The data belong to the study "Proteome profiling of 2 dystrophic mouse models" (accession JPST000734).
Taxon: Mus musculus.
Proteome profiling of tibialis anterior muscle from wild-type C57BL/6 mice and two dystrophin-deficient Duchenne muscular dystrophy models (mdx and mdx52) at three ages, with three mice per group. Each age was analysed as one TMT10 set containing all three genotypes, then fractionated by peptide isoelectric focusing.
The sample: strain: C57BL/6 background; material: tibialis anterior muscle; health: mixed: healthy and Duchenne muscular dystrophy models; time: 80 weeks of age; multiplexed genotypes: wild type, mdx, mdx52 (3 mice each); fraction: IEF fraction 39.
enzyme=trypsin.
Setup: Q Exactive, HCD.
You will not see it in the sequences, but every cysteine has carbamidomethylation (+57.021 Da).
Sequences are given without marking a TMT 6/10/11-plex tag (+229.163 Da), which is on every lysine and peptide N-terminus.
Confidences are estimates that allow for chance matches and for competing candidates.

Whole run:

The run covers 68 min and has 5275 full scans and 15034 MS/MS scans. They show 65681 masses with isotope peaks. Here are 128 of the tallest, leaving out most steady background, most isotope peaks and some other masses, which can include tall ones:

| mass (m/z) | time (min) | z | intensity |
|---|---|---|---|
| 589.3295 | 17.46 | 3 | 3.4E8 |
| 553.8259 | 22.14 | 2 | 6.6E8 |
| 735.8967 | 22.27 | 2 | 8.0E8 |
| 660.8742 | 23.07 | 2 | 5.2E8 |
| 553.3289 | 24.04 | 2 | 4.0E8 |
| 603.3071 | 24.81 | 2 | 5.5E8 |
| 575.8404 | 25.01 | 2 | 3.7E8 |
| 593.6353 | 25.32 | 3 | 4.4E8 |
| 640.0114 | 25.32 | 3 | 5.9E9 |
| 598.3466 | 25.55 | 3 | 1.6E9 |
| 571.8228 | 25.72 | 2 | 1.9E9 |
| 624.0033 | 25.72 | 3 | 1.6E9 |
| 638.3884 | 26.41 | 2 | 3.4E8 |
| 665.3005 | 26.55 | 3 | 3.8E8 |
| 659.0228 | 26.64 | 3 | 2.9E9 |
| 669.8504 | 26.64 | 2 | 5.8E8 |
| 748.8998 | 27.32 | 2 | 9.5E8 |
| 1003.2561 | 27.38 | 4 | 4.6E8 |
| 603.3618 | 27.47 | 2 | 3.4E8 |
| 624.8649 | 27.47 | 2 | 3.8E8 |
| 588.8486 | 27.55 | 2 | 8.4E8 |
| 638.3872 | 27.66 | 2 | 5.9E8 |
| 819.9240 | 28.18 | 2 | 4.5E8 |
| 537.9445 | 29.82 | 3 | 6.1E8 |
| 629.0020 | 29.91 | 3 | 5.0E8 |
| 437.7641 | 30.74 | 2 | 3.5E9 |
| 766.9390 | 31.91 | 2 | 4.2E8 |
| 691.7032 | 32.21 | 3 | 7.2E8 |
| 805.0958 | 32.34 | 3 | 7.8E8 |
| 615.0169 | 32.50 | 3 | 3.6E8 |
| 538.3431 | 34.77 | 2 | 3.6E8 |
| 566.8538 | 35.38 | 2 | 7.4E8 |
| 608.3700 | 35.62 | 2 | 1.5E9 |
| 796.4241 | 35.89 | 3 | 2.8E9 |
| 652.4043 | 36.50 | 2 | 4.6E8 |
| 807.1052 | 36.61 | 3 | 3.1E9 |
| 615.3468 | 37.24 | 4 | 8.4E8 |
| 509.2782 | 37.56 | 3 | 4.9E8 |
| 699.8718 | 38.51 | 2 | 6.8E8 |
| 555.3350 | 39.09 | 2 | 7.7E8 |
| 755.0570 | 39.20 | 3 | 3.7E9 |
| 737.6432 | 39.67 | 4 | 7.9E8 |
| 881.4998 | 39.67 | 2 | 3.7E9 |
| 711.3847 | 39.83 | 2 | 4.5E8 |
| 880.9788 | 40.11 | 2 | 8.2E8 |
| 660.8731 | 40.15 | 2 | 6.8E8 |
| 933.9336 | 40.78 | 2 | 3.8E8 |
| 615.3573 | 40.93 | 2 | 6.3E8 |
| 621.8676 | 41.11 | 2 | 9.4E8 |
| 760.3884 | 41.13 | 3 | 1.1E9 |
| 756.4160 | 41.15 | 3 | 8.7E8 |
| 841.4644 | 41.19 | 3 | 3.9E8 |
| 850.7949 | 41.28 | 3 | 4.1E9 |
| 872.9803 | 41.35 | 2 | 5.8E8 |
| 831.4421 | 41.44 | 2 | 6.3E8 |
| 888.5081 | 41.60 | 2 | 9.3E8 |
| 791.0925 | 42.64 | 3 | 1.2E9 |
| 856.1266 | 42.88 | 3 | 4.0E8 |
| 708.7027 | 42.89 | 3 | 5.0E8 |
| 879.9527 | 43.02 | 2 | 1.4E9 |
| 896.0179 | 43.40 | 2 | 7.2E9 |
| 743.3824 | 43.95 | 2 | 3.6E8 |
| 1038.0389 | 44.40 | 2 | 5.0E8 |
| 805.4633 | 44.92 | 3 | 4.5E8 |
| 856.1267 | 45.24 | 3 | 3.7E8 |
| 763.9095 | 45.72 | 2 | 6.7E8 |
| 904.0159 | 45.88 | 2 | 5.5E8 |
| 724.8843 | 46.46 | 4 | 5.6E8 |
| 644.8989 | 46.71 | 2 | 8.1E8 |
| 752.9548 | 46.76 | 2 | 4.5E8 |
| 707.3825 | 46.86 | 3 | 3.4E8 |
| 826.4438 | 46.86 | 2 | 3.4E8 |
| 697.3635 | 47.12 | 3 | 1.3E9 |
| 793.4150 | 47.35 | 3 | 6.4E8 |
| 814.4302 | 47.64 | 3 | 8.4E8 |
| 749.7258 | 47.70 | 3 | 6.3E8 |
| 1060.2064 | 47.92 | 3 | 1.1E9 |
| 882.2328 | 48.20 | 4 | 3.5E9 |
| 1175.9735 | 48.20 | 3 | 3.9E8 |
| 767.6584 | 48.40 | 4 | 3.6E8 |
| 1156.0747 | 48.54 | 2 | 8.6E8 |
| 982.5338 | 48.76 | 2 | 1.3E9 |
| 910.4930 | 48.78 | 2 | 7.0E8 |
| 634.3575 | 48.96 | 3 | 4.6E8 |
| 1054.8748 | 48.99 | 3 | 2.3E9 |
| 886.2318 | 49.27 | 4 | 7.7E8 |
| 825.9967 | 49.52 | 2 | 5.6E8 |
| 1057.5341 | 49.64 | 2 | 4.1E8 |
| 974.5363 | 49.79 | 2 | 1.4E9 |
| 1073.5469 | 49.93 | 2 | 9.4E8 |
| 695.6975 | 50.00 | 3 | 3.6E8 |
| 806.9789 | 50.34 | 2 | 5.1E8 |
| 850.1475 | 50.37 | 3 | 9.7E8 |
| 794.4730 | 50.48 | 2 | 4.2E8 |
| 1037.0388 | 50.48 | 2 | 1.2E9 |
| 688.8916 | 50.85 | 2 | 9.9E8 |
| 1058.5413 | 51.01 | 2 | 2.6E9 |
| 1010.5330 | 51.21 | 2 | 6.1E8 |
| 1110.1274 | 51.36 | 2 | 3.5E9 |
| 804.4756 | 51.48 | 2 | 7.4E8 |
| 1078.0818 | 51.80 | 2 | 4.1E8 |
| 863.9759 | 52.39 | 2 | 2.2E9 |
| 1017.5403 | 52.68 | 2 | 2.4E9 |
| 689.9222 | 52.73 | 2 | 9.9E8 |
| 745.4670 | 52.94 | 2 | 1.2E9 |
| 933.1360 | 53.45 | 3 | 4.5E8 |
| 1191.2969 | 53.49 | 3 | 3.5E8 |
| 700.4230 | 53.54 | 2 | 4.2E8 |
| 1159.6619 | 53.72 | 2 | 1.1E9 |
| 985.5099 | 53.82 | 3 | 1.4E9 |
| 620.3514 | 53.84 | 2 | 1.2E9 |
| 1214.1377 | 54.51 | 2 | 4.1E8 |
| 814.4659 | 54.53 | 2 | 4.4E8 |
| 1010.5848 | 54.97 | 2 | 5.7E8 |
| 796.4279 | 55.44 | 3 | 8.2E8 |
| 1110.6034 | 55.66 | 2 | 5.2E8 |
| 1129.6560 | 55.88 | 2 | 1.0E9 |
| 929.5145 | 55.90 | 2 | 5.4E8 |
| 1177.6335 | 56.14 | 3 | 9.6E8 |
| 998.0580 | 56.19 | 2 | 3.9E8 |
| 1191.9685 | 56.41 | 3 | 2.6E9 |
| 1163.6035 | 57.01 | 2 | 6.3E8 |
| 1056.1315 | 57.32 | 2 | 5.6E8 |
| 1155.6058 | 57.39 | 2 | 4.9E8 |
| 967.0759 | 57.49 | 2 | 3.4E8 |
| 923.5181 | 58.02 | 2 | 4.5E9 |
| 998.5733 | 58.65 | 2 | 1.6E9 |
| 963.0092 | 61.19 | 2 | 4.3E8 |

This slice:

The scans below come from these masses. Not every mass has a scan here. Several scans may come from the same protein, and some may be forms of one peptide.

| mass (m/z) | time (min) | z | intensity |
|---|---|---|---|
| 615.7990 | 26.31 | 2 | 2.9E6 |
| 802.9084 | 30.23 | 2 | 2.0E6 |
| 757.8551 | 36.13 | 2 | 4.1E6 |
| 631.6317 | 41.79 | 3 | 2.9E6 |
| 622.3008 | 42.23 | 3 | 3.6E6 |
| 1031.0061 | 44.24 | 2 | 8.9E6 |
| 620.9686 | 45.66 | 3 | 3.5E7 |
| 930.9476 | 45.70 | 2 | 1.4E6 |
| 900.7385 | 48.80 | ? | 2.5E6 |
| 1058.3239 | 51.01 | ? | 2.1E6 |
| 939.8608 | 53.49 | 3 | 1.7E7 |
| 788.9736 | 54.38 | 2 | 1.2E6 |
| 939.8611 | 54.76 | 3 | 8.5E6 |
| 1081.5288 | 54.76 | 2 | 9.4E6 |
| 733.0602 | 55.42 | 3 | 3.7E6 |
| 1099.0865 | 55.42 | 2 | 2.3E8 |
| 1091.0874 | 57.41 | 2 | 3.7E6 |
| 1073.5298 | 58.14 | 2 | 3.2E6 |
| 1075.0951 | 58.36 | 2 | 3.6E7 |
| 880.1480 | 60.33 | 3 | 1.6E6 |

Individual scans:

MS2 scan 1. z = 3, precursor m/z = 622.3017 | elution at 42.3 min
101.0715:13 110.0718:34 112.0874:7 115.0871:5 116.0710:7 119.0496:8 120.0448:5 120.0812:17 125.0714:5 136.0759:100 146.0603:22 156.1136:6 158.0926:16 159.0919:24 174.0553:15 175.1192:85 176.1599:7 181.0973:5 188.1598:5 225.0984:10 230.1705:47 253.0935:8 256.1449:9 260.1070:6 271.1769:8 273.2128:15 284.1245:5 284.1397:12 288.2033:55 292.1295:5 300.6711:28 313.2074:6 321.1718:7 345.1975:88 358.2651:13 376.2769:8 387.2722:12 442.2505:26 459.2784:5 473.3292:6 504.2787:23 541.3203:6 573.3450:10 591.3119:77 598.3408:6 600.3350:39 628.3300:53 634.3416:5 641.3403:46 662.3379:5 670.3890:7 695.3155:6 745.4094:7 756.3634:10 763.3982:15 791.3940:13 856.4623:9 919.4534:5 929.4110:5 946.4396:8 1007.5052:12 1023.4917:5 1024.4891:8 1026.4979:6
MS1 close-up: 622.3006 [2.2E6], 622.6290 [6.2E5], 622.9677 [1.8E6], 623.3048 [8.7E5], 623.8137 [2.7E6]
Labelled peaks:
y1 +R: 175.1192
y2 +L: 288.2033
y4 +SE: 504.2787
y5 +H: 641.3403
y5²⁺: 321.1718
y6 +D: 756.3634
y7 +W[Trp->Kynurenin]: 946.4396
b1 +D: 345.1975
b2 +P: 442.2505
b3 +W: 628.3300
b4 +Y: 791.3940
b5 +Q: 919.4534
y1-NH3: 158.0926
y2-NH3: 271.1769
y7-NH3: 929.4110
a3: 600.3350
a4: 763.3982
internal HS: 225.0984
internal DH: 253.0935
internal PW-CO: 256.1449
internal PW: 284.1397
internal YQ: 292.1295
immonium Q: 101.0715
immonium H: 110.0718
immonium R-NH3: 112.0874
immonium Y: 136.0759
immonium W: 159.0919
intact tag: 230.1705
Assignment: DPWYQW[Trp->Kynurenin]DHSELR (very likely, 90%)

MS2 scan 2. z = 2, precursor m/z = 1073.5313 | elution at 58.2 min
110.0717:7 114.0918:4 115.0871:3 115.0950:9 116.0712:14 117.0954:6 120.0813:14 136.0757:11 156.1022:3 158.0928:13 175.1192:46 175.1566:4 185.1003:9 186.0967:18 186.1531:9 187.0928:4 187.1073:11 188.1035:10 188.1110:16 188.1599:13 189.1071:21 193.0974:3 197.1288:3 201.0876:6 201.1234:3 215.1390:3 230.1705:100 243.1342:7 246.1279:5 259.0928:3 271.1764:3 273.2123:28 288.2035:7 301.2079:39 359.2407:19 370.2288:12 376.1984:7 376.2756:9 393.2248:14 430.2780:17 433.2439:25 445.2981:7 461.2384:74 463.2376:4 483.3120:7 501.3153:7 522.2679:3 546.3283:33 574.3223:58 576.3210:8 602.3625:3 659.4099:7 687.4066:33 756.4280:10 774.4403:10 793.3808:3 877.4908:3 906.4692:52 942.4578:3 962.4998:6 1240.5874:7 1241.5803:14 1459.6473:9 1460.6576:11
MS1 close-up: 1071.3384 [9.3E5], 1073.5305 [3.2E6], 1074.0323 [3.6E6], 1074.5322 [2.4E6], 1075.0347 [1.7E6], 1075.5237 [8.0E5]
Labelled peaks:
y1 +R: 175.1192
y3 +FA: 393.2248
y4 +E: 522.2679
y7 +GE[Methyl]A: 793.3808
y8 +L: 906.4692
y11 +GYD: 1241.5803
y13 +SM: 1459.6473
b1 +A: 301.2079
b2 +C: 461.2384
b3 +L: 574.3223
b4 +I: 687.4066
b5 +S: 774.4403
b7 +MG: 962.4998
b9 +YD: 1240.5874
y1-NH3: 158.0928
y3-NH3: 376.1984
b5-H2O: 756.4280
a1: 273.2123
a2: 433.2439
a3: 546.3283
a4: 659.4099
internal GE[Methyl]: 201.0876
internal IS: 201.1234
immonium F: 120.0813
immonium Y: 136.0757
intact tag: 230.1705
y13 iso1: 1460.6576
Assignment: ACLISMGYDLGE[Methyl]AEFAR (likely, 80%) / ACLISMGYDLGEAE[Methyl]FAR (long shot, 5%)
Positional isomers that this scan does not fully resolve.

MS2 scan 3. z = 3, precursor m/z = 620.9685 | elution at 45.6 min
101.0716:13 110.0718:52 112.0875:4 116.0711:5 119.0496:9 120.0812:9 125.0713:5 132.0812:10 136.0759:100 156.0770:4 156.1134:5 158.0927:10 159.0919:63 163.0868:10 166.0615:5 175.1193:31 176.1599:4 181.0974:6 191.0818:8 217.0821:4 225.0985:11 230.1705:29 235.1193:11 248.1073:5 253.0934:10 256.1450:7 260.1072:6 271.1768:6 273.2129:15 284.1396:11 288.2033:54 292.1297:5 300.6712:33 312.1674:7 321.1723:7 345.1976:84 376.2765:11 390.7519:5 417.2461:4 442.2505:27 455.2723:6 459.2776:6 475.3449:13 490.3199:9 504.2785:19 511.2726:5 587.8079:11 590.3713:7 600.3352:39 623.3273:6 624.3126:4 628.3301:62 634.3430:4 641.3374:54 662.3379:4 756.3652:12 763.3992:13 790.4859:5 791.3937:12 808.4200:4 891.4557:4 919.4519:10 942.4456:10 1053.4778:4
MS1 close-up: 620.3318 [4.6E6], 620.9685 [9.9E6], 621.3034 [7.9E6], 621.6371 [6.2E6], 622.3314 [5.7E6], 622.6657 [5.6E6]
Compared with scan 1, this peptide measures about 4.00 Da lighter. The peaks in common include that scan's b4, b5, y1, y2, y4, y5, y5²⁺ and y6. Moved by the same mass: that scan's y7 to 942.4456.
Labelled peaks:
y1 +R: 175.1193
y2 +L: 288.2033
y3 +E: 417.2461
y4 +S: 504.2785
y5 +H: 641.3374
y5²⁺: 321.1723
y6 +D: 756.3652
y7 +W: 942.4456
b1 +D: 345.1976
b2 +P: 442.2505
b3 +W: 628.3301
b4 +Y: 791.3937
b5 +Q: 919.4519
y1-NH3: 158.0927
y2-NH3: 271.1768
y5-H2O: 623.3273
y5-NH3: 624.3126
y5-H2O²⁺: 312.1674
y8-NH3: 1053.4778
a3: 600.3352
a4: 763.3992
a5: 891.4557
internal SE: 217.0821
internal HS: 225.0985
internal DH: 253.0934
internal PW-CO: 256.1450
internal PW: 284.1396
internal YQ: 292.1297
immonium Q: 101.0716
immonium H: 110.0718
immonium R-NH3: 112.0875
immonium Y: 136.0759
immonium W: 159.0919
intact tag: 230.1705
Assignment: DPWYQWDHSELR (near certain, 99%)

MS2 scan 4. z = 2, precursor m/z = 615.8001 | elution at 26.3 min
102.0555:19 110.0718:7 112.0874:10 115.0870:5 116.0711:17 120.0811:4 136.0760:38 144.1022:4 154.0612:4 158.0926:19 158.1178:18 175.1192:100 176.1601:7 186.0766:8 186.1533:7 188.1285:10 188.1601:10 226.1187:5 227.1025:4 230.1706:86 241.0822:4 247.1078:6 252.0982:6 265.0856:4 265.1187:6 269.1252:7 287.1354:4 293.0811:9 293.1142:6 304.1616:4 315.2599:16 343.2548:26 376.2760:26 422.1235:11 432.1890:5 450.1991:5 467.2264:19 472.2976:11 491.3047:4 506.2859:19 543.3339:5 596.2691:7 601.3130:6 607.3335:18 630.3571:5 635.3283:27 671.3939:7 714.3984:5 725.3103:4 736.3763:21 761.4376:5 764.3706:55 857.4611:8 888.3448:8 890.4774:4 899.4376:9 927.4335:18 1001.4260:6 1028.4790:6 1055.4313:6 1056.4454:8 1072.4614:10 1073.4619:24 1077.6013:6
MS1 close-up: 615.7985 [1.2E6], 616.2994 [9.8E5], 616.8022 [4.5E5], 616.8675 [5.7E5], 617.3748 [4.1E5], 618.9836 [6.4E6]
Labelled peaks:
y1 +R: 175.1192
y2 +E: 304.1616
y3 +Y: 467.2264
y4 +E: 596.2691
y5 +E: 725.3103
y6 +M[Dioxidation]: 888.3448
b1 +L: 343.2548
b2 +M[Dioxidation]: 506.2859
b3 +E: 635.3283
b4 +E: 764.3706
b5 +Y: 927.4335
y1-NH3: 158.0926
y2-NH3: 287.1354
y3-NH3: 450.1991
a1: 315.2599
a3: 607.3335
a4: 736.3763
a5: 899.4376
internal M[Dioxidation]E-CO: 265.0856
internal EY-CO: 265.1187
internal M[Dioxidation]E: 293.0811
internal EY: 293.1142
internal M[Dioxidation]EE: 422.1235
immonium E: 102.0555
immonium R-NH3: 112.0874
immonium Y: 136.0760
intact tag: 230.1706
Assignment: LM[Dioxidation]EEYER (very likely, 90%)

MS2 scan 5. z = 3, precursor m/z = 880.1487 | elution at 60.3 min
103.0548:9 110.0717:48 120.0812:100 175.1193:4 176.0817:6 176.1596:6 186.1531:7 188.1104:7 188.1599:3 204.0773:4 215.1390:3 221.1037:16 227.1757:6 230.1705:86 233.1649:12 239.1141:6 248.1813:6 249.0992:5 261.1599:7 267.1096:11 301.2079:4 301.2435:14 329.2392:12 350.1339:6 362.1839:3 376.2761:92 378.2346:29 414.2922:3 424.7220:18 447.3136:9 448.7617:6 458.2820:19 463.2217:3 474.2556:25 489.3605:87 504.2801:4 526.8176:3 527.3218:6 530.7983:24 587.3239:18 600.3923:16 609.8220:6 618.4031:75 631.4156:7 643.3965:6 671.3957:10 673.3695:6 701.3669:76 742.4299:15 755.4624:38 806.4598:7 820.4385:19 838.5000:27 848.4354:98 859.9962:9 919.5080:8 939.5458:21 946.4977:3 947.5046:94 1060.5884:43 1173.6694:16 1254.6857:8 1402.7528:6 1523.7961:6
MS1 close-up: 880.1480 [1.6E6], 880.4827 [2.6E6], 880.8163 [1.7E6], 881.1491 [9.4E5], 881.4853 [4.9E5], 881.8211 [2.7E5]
Labelled peaks:
y1 +K: 376.2761
y2 +L: 489.3605
y3 +E: 618.4031
y4 +H: 755.4624
y4²⁺: 378.2346
b1 +V: 329.2392
b2 +E: 458.2820
b3 +E: 587.3239
b4 +N: 701.3669
b5 +F: 848.4354
b6 +V: 947.5046
b7 +I: 1060.5884
b8 +L: 1173.6694
y3-H2O: 600.3923
y5-CH4SO: 838.5000
y6-CH4SO: 939.5458
y9-CH4SO: 1254.6857
a1: 301.2435
a4: 673.3695
a5: 820.4385
a6: 919.5080
internal LT: 215.1390
internal IL: 227.1757
internal LF-CO: 233.1649
internal HE-CO: 239.1141
internal HE-H2O: 249.0992
internal LF: 261.1599
internal HE: 267.1096
internal FSD: 350.1339
internal LFSD: 463.2217
immonium H: 110.0717
immonium F: 120.0812
intact tag: 230.1705
Assignment: VEENFVILFSDLTM[Oxidation]HELK (near certain, 99%)

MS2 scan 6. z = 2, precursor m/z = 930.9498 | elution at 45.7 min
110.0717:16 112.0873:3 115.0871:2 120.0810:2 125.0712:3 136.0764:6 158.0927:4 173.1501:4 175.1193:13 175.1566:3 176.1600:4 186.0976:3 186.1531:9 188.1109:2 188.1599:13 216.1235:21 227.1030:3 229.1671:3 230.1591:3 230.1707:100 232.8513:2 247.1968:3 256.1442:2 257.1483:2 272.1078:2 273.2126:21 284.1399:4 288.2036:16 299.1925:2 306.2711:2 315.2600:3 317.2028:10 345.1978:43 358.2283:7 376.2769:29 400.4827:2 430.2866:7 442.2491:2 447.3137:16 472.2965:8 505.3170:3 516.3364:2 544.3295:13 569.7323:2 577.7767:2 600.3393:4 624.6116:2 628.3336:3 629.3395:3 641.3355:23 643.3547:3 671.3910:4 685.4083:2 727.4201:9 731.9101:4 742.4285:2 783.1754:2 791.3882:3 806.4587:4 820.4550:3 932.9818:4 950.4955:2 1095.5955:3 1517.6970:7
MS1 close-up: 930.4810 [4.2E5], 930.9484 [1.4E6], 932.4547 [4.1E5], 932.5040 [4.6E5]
Same neutral mass as scan 3, in a different charge state and at about the same time. Shared peaks include that scan's b1, b2, b3, b4, y1, y2 and y5.
Labelled peaks:
y1 +R: 175.1193
y2 +L: 288.2036
y5 +HSE: 641.3355
b1 +D: 345.1978
b2 +P: 442.2491
b3 +W: 628.3336
b4 +Y: 791.3882
y1-NH3: 158.0927
a1: 317.2028
a3: 600.3393
immonium H: 110.0717
immonium R-NH3: 112.0873
immonium Y: 136.0764
intact tag: 230.1707
Assignment: DPWYQWDHSELR (near certain, 98%)

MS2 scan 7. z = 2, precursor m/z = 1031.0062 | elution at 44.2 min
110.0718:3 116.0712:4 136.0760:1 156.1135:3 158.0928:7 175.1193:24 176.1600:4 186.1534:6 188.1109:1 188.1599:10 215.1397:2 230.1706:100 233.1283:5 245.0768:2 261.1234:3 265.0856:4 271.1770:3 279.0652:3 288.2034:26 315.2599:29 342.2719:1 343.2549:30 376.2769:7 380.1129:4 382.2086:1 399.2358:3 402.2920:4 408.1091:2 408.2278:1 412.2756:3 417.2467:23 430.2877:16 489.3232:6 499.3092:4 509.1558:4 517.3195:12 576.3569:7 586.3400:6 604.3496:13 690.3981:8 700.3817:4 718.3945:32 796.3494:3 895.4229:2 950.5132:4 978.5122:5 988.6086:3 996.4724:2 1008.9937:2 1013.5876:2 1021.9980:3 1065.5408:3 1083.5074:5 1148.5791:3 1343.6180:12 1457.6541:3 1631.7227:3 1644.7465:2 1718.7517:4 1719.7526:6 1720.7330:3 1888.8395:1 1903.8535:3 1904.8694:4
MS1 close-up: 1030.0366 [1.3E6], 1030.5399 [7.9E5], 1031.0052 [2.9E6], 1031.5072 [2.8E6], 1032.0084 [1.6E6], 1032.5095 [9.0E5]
Labelled peaks:
y1 +R: 175.1193
y2 +L: 288.2034
y3 +E: 417.2467
y6 +TM[Dioxidation]D: 796.3494
y7 +V: 895.4229
y8 +T: 996.4724
y9 +S: 1083.5074
y11 +PY: 1343.6180
y12 +N: 1457.6541
y14 +SS: 1631.7227
y15 +S: 1718.7517
b1 +I: 343.2549
b2 +S: 430.2877
b3 +S: 517.3195
b4 +S: 604.3496
b5 +N: 718.3945
b7 +PY: 978.5122
b8 +S: 1065.5408
y1-NH3: 158.0928
y2-NH3: 271.1770
y3-H2O: 399.2358
b2-H2O: 412.2756
b3-H2O: 499.3092
b4-H2O: 586.3400
b5-H2O: 700.3817
b9-H2O: 1148.5791
a1: 315.2599
a2: 402.2920
a3: 489.3232
a4: 576.3569
a5: 690.3981
a7: 950.5132
p-H2O²⁺: 1021.9980
internal PY-CO: 233.1283
internal DE: 245.0768
internal PY: 261.1234
internal TM[Dioxidation]: 265.0856
internal M[Dioxidation]D: 279.0652
internal TM[Dioxidation]D: 380.1129
internal M[Dioxidation]DE: 408.1091
internal TM[Dioxidation]DE: 509.1558
immonium Y: 136.0760
intact tag: 230.1706
y15 iso1: 1719.7526
Assignment: ISSSNPYSTVTM[Dioxidation]DELR (very likely, 85%)

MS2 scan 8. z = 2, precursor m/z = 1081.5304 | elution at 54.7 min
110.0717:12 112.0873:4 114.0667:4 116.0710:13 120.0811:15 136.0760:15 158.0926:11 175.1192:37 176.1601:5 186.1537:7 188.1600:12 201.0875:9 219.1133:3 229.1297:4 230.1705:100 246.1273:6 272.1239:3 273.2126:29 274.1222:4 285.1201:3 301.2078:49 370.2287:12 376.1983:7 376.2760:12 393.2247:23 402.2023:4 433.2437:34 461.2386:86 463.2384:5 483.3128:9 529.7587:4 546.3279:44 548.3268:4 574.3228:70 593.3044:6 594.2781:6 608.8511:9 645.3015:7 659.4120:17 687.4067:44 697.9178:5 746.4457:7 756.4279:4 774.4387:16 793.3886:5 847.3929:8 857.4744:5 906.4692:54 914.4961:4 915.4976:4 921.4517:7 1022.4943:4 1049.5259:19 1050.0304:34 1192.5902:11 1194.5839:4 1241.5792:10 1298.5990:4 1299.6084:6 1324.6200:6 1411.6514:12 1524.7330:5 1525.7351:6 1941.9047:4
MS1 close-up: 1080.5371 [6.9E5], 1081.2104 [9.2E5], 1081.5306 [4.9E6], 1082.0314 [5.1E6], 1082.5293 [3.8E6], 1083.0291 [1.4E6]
Labelled peaks:
y1 +R: 175.1192
y3 +FA: 393.2247
y5 +AE: 593.3044
y7 +GE[Methyl]: 793.3886
y8 +L: 906.4692
y11 +GYD: 1241.5792
b1 +A: 301.2078
b2 +C: 461.2386
b3 +L: 574.3228
b4 +I: 687.4067
b5 +S: 774.4387
y1-NH3: 158.0926
y2-NH3: 229.1297
y3-NH3: 376.1983
y12-CH4SO: 1324.6200
y13-CH4SO: 1411.6514
y14-CH4SO: 1524.7330
b5-H2O: 756.4279
b6-CH4SO: 857.4744
b7-CH4SO: 914.4961
b9-CH4SO: 1192.5902
a1: 273.2126
a2: 433.2437
a3: 546.3279
a4: 659.4120
a5: 746.4457
p-CH4SO²⁺: 1049.5259
internal GE[Methyl]: 201.0875
internal FA: 219.1133
internal CL-CO: 246.1273
internal GE[Methyl]A: 272.1239
internal CL: 274.1222
immonium R-NH3: 112.0873
immonium F: 120.0811
immonium Y: 136.0760
intact tag: 230.1705
b7-CH4SO iso1: 915.4976
p-CH4SO²⁺ iso1: 1050.0304
y14-CH4SO iso1: 1525.7351
Assignment: ACLISM[Oxidation]GYDLGE[Methyl]AEFAR (very likely, 85%)

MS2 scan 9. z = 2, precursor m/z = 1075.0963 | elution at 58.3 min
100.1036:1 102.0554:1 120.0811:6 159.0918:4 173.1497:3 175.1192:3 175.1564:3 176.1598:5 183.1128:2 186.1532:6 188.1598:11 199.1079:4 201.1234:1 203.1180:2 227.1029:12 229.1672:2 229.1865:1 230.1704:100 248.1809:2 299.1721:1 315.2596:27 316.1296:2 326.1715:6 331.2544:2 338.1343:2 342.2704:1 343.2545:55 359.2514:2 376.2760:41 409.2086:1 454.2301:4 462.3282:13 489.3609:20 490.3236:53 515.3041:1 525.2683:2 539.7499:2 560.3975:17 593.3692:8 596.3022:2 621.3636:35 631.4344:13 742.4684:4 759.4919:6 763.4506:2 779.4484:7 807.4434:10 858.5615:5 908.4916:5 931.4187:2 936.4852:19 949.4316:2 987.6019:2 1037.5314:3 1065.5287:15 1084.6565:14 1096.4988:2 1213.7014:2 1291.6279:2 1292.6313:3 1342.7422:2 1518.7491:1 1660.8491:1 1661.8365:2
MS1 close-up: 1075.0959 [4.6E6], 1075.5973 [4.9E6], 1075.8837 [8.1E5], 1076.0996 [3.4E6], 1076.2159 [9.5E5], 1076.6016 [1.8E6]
Labelled peaks:
y1 +K: 376.2760
y2 +L: 489.3609
y3 +A: 560.3975
y4 +A: 631.4344
y5 +Q: 759.4919
y6 +V: 858.5615
y7 +E: 987.6019
y8 +P: 1084.6565
y9 +E: 1213.7014
y10 +E: 1342.7422
b1 +L: 343.2545
b2 +F: 490.3236
b3 +M: 621.3636
b4 +W: 807.4434
b5 +E: 936.4852
b6 +E: 1065.5287
b8 +PE: 1291.6279
b10 +VQ: 1518.7491
y1-NH3: 359.2514
y5-NH3: 742.4684
a1: 315.2596
a2: 462.3282
a3: 593.3692
a4: 779.4484
a5: 908.4916
a6: 1037.5314
internal EP-CO: 199.1079
internal EP: 227.1029
internal VQA: 299.1721
internal WE: 316.1296
internal PEV: 326.1715
internal PEVQ: 454.2301
internal PEVQA: 525.2683
internal PEVQAA: 596.3022
immonium E: 102.0554
immonium F: 120.0811
immonium W: 159.0918
intact tag: 230.1704
Assignment: LFMWEEPEVQAALK (near certain, 99%)

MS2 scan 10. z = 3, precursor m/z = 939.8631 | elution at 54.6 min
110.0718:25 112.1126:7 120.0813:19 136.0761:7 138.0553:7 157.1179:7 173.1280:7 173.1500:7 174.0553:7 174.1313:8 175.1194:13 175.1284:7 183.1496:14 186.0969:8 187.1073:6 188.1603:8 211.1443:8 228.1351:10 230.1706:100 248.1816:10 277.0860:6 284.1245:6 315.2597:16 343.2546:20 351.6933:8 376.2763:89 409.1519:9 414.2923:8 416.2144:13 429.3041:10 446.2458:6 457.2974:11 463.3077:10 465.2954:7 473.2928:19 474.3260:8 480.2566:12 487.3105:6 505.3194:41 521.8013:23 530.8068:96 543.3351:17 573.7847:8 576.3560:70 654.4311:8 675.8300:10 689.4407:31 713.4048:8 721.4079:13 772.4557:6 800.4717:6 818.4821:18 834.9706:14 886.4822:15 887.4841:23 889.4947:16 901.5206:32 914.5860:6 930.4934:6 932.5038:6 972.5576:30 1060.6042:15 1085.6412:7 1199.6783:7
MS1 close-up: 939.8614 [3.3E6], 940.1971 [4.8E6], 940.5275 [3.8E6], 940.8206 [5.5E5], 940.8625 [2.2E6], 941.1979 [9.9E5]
Labelled peaks: no ion series assigned
Assignment: unknown

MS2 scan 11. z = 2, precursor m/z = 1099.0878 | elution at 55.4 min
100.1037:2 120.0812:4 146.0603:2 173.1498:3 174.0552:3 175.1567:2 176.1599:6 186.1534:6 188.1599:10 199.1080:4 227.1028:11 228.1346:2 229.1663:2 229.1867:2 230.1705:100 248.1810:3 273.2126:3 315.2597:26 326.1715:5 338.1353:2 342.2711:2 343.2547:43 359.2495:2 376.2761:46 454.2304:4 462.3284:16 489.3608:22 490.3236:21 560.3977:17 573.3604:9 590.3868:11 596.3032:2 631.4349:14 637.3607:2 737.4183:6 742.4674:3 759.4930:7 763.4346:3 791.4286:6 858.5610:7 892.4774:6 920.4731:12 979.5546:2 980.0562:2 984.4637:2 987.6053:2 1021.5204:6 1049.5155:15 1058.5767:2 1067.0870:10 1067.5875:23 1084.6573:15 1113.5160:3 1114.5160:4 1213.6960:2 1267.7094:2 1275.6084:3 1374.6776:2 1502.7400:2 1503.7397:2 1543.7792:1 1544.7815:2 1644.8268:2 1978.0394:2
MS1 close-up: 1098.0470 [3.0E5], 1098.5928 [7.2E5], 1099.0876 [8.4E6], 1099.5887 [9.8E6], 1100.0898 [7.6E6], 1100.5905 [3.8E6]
Relative to scan 9, this peptide measures about 47.98 Da heavier. Shared peaks include scan 9's y2, y3, y4, y5, y6, y7, y8 and y9. Shifted by that mass: that scan's b5 to 984.4637, b6 to 1113.5160.
Labelled peaks:
y1 +K: 376.2761
y2 +L: 489.3608
y3 +A: 560.3977
y4 +A: 631.4349
y5 +Q: 759.4930
y6 +V: 858.5610
y7 +E: 987.6053
y8 +P: 1084.6573
y9 +E: 1213.6960
b1 +L: 343.2547
b2 +F: 490.3236
b3 +M[Oxidation]: 637.3607
b5 +W[Dioxidation]E: 984.4637
b6 +E: 1113.5160
y1-NH3: 359.2495
y5-NH3: 742.4674
y11-NH3: 1543.7792
b3-CH4SO: 573.3604
b4-CH4SO: 791.4286
b5-CH4SO: 920.4731
b6-CH4SO: 1049.5155
b8-CH4SO: 1275.6084
b9-CH4SO: 1374.6776
b10-CH4SO: 1502.7400
a1: 315.2597
a2: 462.3284
p-CH4SO²⁺: 1067.0870
internal EP-CO: 199.1080
internal EP: 227.1028
internal VQ: 228.1346
internal PEV: 326.1715
internal PEVQ: 454.2304
internal PEVQAA: 596.3032
immonium F: 120.0812
intact tag: 230.1705
p-CH4SO²⁺ iso1: 1067.5875
b6 iso1: 1114.5160
b10-CH4SO iso1: 1503.7397
y11-NH3 iso1: 1544.7815
Assignment: LFM[Oxidation]W[Dioxidation]EEPEVQAALK (very likely, 85%)

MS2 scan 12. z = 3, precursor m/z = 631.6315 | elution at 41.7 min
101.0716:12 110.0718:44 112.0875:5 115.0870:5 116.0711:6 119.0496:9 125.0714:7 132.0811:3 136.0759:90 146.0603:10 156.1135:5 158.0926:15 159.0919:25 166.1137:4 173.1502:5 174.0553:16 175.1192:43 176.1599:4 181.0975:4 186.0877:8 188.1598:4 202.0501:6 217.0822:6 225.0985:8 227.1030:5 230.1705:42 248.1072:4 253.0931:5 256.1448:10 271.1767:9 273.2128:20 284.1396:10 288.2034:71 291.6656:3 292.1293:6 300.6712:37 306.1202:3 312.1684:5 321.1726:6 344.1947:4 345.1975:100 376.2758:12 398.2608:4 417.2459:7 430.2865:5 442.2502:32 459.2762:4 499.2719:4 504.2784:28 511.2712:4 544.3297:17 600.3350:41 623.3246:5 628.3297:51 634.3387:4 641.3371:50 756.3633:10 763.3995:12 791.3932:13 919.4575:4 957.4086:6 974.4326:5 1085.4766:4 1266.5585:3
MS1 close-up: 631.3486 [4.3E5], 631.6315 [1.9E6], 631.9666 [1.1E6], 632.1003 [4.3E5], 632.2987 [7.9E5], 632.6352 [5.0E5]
Against scan 6, the neutral mass is about 31.99 Da heavier. Recurring here: scan 6's b1, b2, b3, b4, y1, y2 and y5.
Labelled peaks:
y1 +R: 175.1192
y2 +L: 288.2034
y3 +E: 417.2459
y4 +S: 504.2784
y5 +H: 641.3371
y5²⁺: 321.1726
y6 +D: 756.3633
y7 +W[Dioxidation]: 974.4326
b1 +D: 345.1975
b2 +P: 442.2502
b3 +W: 628.3297
b4 +Y: 791.3932
b5 +Q: 919.4575
y1-NH3: 158.0926
y2-NH3: 271.1767
y5-H2O: 623.3246
y5-H2O²⁺: 312.1684
y7-NH3: 957.4086
a3: 600.3350
a4: 763.3995
internal SE: 217.0822
internal HS: 225.0985
internal DH: 253.0931
internal PW-CO: 256.1448
internal PW: 284.1396
internal YQ: 292.1293
immonium Q: 101.0716
immonium H: 110.0718
immonium R-NH3: 112.0875
immonium Y: 136.0759
immonium W: 159.0919
intact tag: 230.1705
Assignment: DPWYQW[Dioxidation]DHSELR (very likely, 90%)

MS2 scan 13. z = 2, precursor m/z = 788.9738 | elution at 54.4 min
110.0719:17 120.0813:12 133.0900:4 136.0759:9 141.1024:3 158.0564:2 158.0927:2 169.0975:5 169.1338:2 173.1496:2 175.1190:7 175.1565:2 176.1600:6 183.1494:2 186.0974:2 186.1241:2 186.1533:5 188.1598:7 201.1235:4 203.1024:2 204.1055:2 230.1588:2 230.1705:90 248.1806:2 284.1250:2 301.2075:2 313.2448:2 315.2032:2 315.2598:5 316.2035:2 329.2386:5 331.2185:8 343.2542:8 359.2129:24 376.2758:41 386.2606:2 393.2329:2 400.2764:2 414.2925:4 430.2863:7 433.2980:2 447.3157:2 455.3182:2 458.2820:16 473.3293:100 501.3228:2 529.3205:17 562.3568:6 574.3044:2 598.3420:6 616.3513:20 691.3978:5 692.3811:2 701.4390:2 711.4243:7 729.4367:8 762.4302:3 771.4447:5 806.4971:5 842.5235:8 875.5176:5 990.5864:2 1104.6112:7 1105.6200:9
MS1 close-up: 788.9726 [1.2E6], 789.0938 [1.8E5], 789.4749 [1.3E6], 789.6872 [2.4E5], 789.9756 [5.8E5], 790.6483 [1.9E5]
Labelled peaks:
y1 +K: 376.2758
y2 +P: 473.3293
b1 +E: 359.2129
b2 +V: 458.2820
b3 +A: 529.3205
b4 +S: 616.3513
b5 +L: 729.4367
b6 +L: 842.5235
b8 +FD: 1104.6112
y2-H2O: 455.3182
b4-H2O: 598.3420
b5-H2O: 711.4243
a1: 331.2185
a2: 430.2863
a3: 501.3228
a5: 701.4390
internal SL: 201.1235
immonium F: 120.0813
intact tag: 230.1705
b8 iso1: 1105.6200
Assignment: EVASLLFDPK (near certain, 99%)

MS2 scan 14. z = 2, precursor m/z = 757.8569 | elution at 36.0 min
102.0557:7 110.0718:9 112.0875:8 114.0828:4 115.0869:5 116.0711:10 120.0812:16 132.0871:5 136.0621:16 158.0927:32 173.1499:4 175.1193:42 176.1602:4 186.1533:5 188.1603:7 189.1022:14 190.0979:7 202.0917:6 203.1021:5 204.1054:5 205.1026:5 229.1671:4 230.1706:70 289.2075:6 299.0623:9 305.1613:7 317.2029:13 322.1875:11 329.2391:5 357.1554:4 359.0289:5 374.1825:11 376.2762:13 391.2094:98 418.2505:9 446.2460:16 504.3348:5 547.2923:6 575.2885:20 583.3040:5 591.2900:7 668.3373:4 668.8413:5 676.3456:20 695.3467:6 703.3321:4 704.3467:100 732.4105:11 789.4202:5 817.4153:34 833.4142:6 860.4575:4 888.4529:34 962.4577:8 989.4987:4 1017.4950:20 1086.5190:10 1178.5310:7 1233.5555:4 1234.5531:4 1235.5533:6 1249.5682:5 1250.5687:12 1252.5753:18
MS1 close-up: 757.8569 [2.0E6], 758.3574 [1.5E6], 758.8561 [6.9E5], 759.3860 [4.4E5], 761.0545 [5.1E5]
Labelled peaks: no ion series assigned
Assignment: none found

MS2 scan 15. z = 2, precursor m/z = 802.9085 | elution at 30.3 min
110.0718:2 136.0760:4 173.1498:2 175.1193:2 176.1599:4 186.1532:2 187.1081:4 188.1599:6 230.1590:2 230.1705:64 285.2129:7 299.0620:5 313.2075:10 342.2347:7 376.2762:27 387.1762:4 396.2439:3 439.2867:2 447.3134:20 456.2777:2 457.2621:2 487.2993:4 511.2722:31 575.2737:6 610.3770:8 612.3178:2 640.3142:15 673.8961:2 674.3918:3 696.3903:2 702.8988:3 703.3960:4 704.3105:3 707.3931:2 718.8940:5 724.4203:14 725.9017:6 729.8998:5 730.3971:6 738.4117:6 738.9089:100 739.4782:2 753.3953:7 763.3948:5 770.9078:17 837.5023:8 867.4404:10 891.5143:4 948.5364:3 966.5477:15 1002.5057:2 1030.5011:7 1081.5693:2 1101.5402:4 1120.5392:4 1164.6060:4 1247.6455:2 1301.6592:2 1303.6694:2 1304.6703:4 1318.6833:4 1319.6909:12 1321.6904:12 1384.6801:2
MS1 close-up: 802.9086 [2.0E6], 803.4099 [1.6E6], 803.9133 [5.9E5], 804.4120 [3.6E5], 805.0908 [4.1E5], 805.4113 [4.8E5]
Labelled peaks:
y1 +K: 376.2762
y2 +A: 447.3134
y3 +Y: 610.3770
y4 +N: 724.4203
y5 +I: 837.5023
y6 +E: 966.5477
y7 +D: 1081.5693
y4-NH3: 707.3931
y6-H2O: 948.5364
y8-CH4SO: 1164.6060
b3-CH4SO: 575.2737
b4-CH4SO: 704.3105
p-CH4SO²⁺: 770.9078
immonium Y: 136.0760
intact tag: 230.1705
Assignment: M[Oxidation]M[Oxidation]DEINYAK (near certain, 99%)

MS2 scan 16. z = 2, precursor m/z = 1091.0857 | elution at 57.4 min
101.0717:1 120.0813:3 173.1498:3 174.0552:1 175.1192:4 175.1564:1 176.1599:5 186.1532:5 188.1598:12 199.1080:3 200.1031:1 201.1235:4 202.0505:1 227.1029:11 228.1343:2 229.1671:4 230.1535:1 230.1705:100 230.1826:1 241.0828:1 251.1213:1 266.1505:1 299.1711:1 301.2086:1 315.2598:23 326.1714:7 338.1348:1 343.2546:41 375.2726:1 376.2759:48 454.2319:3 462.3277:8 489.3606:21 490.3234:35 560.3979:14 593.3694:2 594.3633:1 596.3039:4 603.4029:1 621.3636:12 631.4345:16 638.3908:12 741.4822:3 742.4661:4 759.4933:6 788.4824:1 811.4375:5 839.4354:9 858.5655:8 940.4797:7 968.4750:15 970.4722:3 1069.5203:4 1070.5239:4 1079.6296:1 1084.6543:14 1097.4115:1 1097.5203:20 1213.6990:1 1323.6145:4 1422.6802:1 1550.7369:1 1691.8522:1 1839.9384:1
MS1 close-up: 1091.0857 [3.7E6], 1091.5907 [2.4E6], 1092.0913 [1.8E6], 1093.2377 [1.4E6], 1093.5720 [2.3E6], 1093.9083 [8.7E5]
Against scan 11, this peptide measures about 16.00 Da lighter. Shared peaks include that scan's y1, y2, y3, y4, y5, y6, y8 and y9. Shifted by that mass: scan 11's b3 to 621.3636, b5 to 968.4750, b6 to 1097.5203.
Labelled peaks:
y1 +K: 376.2759
y2 +L: 489.3606
y3 +A: 560.3979
y4 +A: 631.4345
y5 +Q: 759.4933
y6 +V: 858.5655
y8 +PE: 1084.6543
y9 +E: 1213.6990
y12 +MW[Dioxidation]E: 1691.8522
b1 +L: 343.2546
b2 +F: 490.3234
b3 +M: 621.3636
b4 +W[Dioxidation]: 839.4354
b5 +E: 968.4750
b6 +E: 1097.5203
b8 +PE: 1323.6145
b9 +V: 1422.6802
b10 +Q: 1550.7369
y5-NH3: 742.4661
a1: 315.2598
a2: 462.3277
a3: 593.3694
a4: 811.4375
a5: 940.4797
a6: 1069.5203
internal EP-CO: 199.1080
internal QA: 200.1031
internal EP: 227.1029
internal VQ: 228.1343
internal VQA: 299.1711
internal PEV: 326.1714
internal PEVQ: 454.2319
internal PEVQAA: 596.3039
immonium Q: 101.0717
immonium F: 120.0813
intact tag: 230.1705
a6 iso1: 1070.5239
Assignment: LFMW[Dioxidation]EEPEVQAALK (very likely, 90%)

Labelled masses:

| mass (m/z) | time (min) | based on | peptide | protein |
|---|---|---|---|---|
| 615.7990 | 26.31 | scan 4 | LM[Dioxidation]EEYER | Actn2 |
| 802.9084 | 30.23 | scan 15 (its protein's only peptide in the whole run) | M[Oxidation]M[Oxidation]DEINYAK | Stim2 (rests on one peptide) |
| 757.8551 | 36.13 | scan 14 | unknown | - |
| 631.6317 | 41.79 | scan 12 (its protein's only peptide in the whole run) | DPWYQW[Dioxidation]DHSELR | Ndufb8 (rests on one peptide) |
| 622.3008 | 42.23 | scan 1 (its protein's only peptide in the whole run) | DPWYQW[Trp->Kynurenin]DHSELR | Ndufb8 (rests on one peptide) |
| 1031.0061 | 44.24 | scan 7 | ISSSNPYSTVTM[Dioxidation]DELR | Actn2 |
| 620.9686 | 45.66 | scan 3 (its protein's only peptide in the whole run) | DPWYQWDHSELR | Ndufb8 (rests on one peptide) |
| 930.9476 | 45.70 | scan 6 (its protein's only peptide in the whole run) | DPWYQWDHSELR | Ndufb8 (rests on one peptide) |
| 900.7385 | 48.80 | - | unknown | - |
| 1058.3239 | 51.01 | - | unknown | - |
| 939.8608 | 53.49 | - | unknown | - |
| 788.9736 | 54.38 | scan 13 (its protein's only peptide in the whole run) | EVASLLFDPK | Heatr1 (rests on one peptide) |
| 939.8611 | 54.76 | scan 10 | unknown | - |
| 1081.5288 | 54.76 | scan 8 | ACLISM[Oxidation]GYDLGE[Methyl]AEFAR | Actn2 |
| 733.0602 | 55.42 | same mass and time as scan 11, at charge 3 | LFM[Oxidation]W[Dioxidation]EEPEVQAALK | Apobec2 |
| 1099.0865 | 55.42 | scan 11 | LFM[Oxidation]W[Dioxidation]EEPEVQAALK | Apobec2 |
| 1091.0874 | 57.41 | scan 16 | LFMW[Dioxidation]EEPEVQAALK | Apobec2 |
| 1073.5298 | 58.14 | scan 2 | ACLISMGYDLGE[Methyl]AEFAR (site uncertain) | Actn2 |
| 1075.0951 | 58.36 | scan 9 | LFMWEEPEVQAALK | Apobec2 |
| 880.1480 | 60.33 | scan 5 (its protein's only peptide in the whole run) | VEENFVILFSDLTM[Oxidation]HELK | Supt5h (rests on one peptide) |

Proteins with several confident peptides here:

- Scans 2, 4, 7 and 8: 3 peptides of Alpha-actinin-2 (Actn2, Q9JI91). These scans cover residues 282-288, 593-608 and 780-796 of its 894 residues.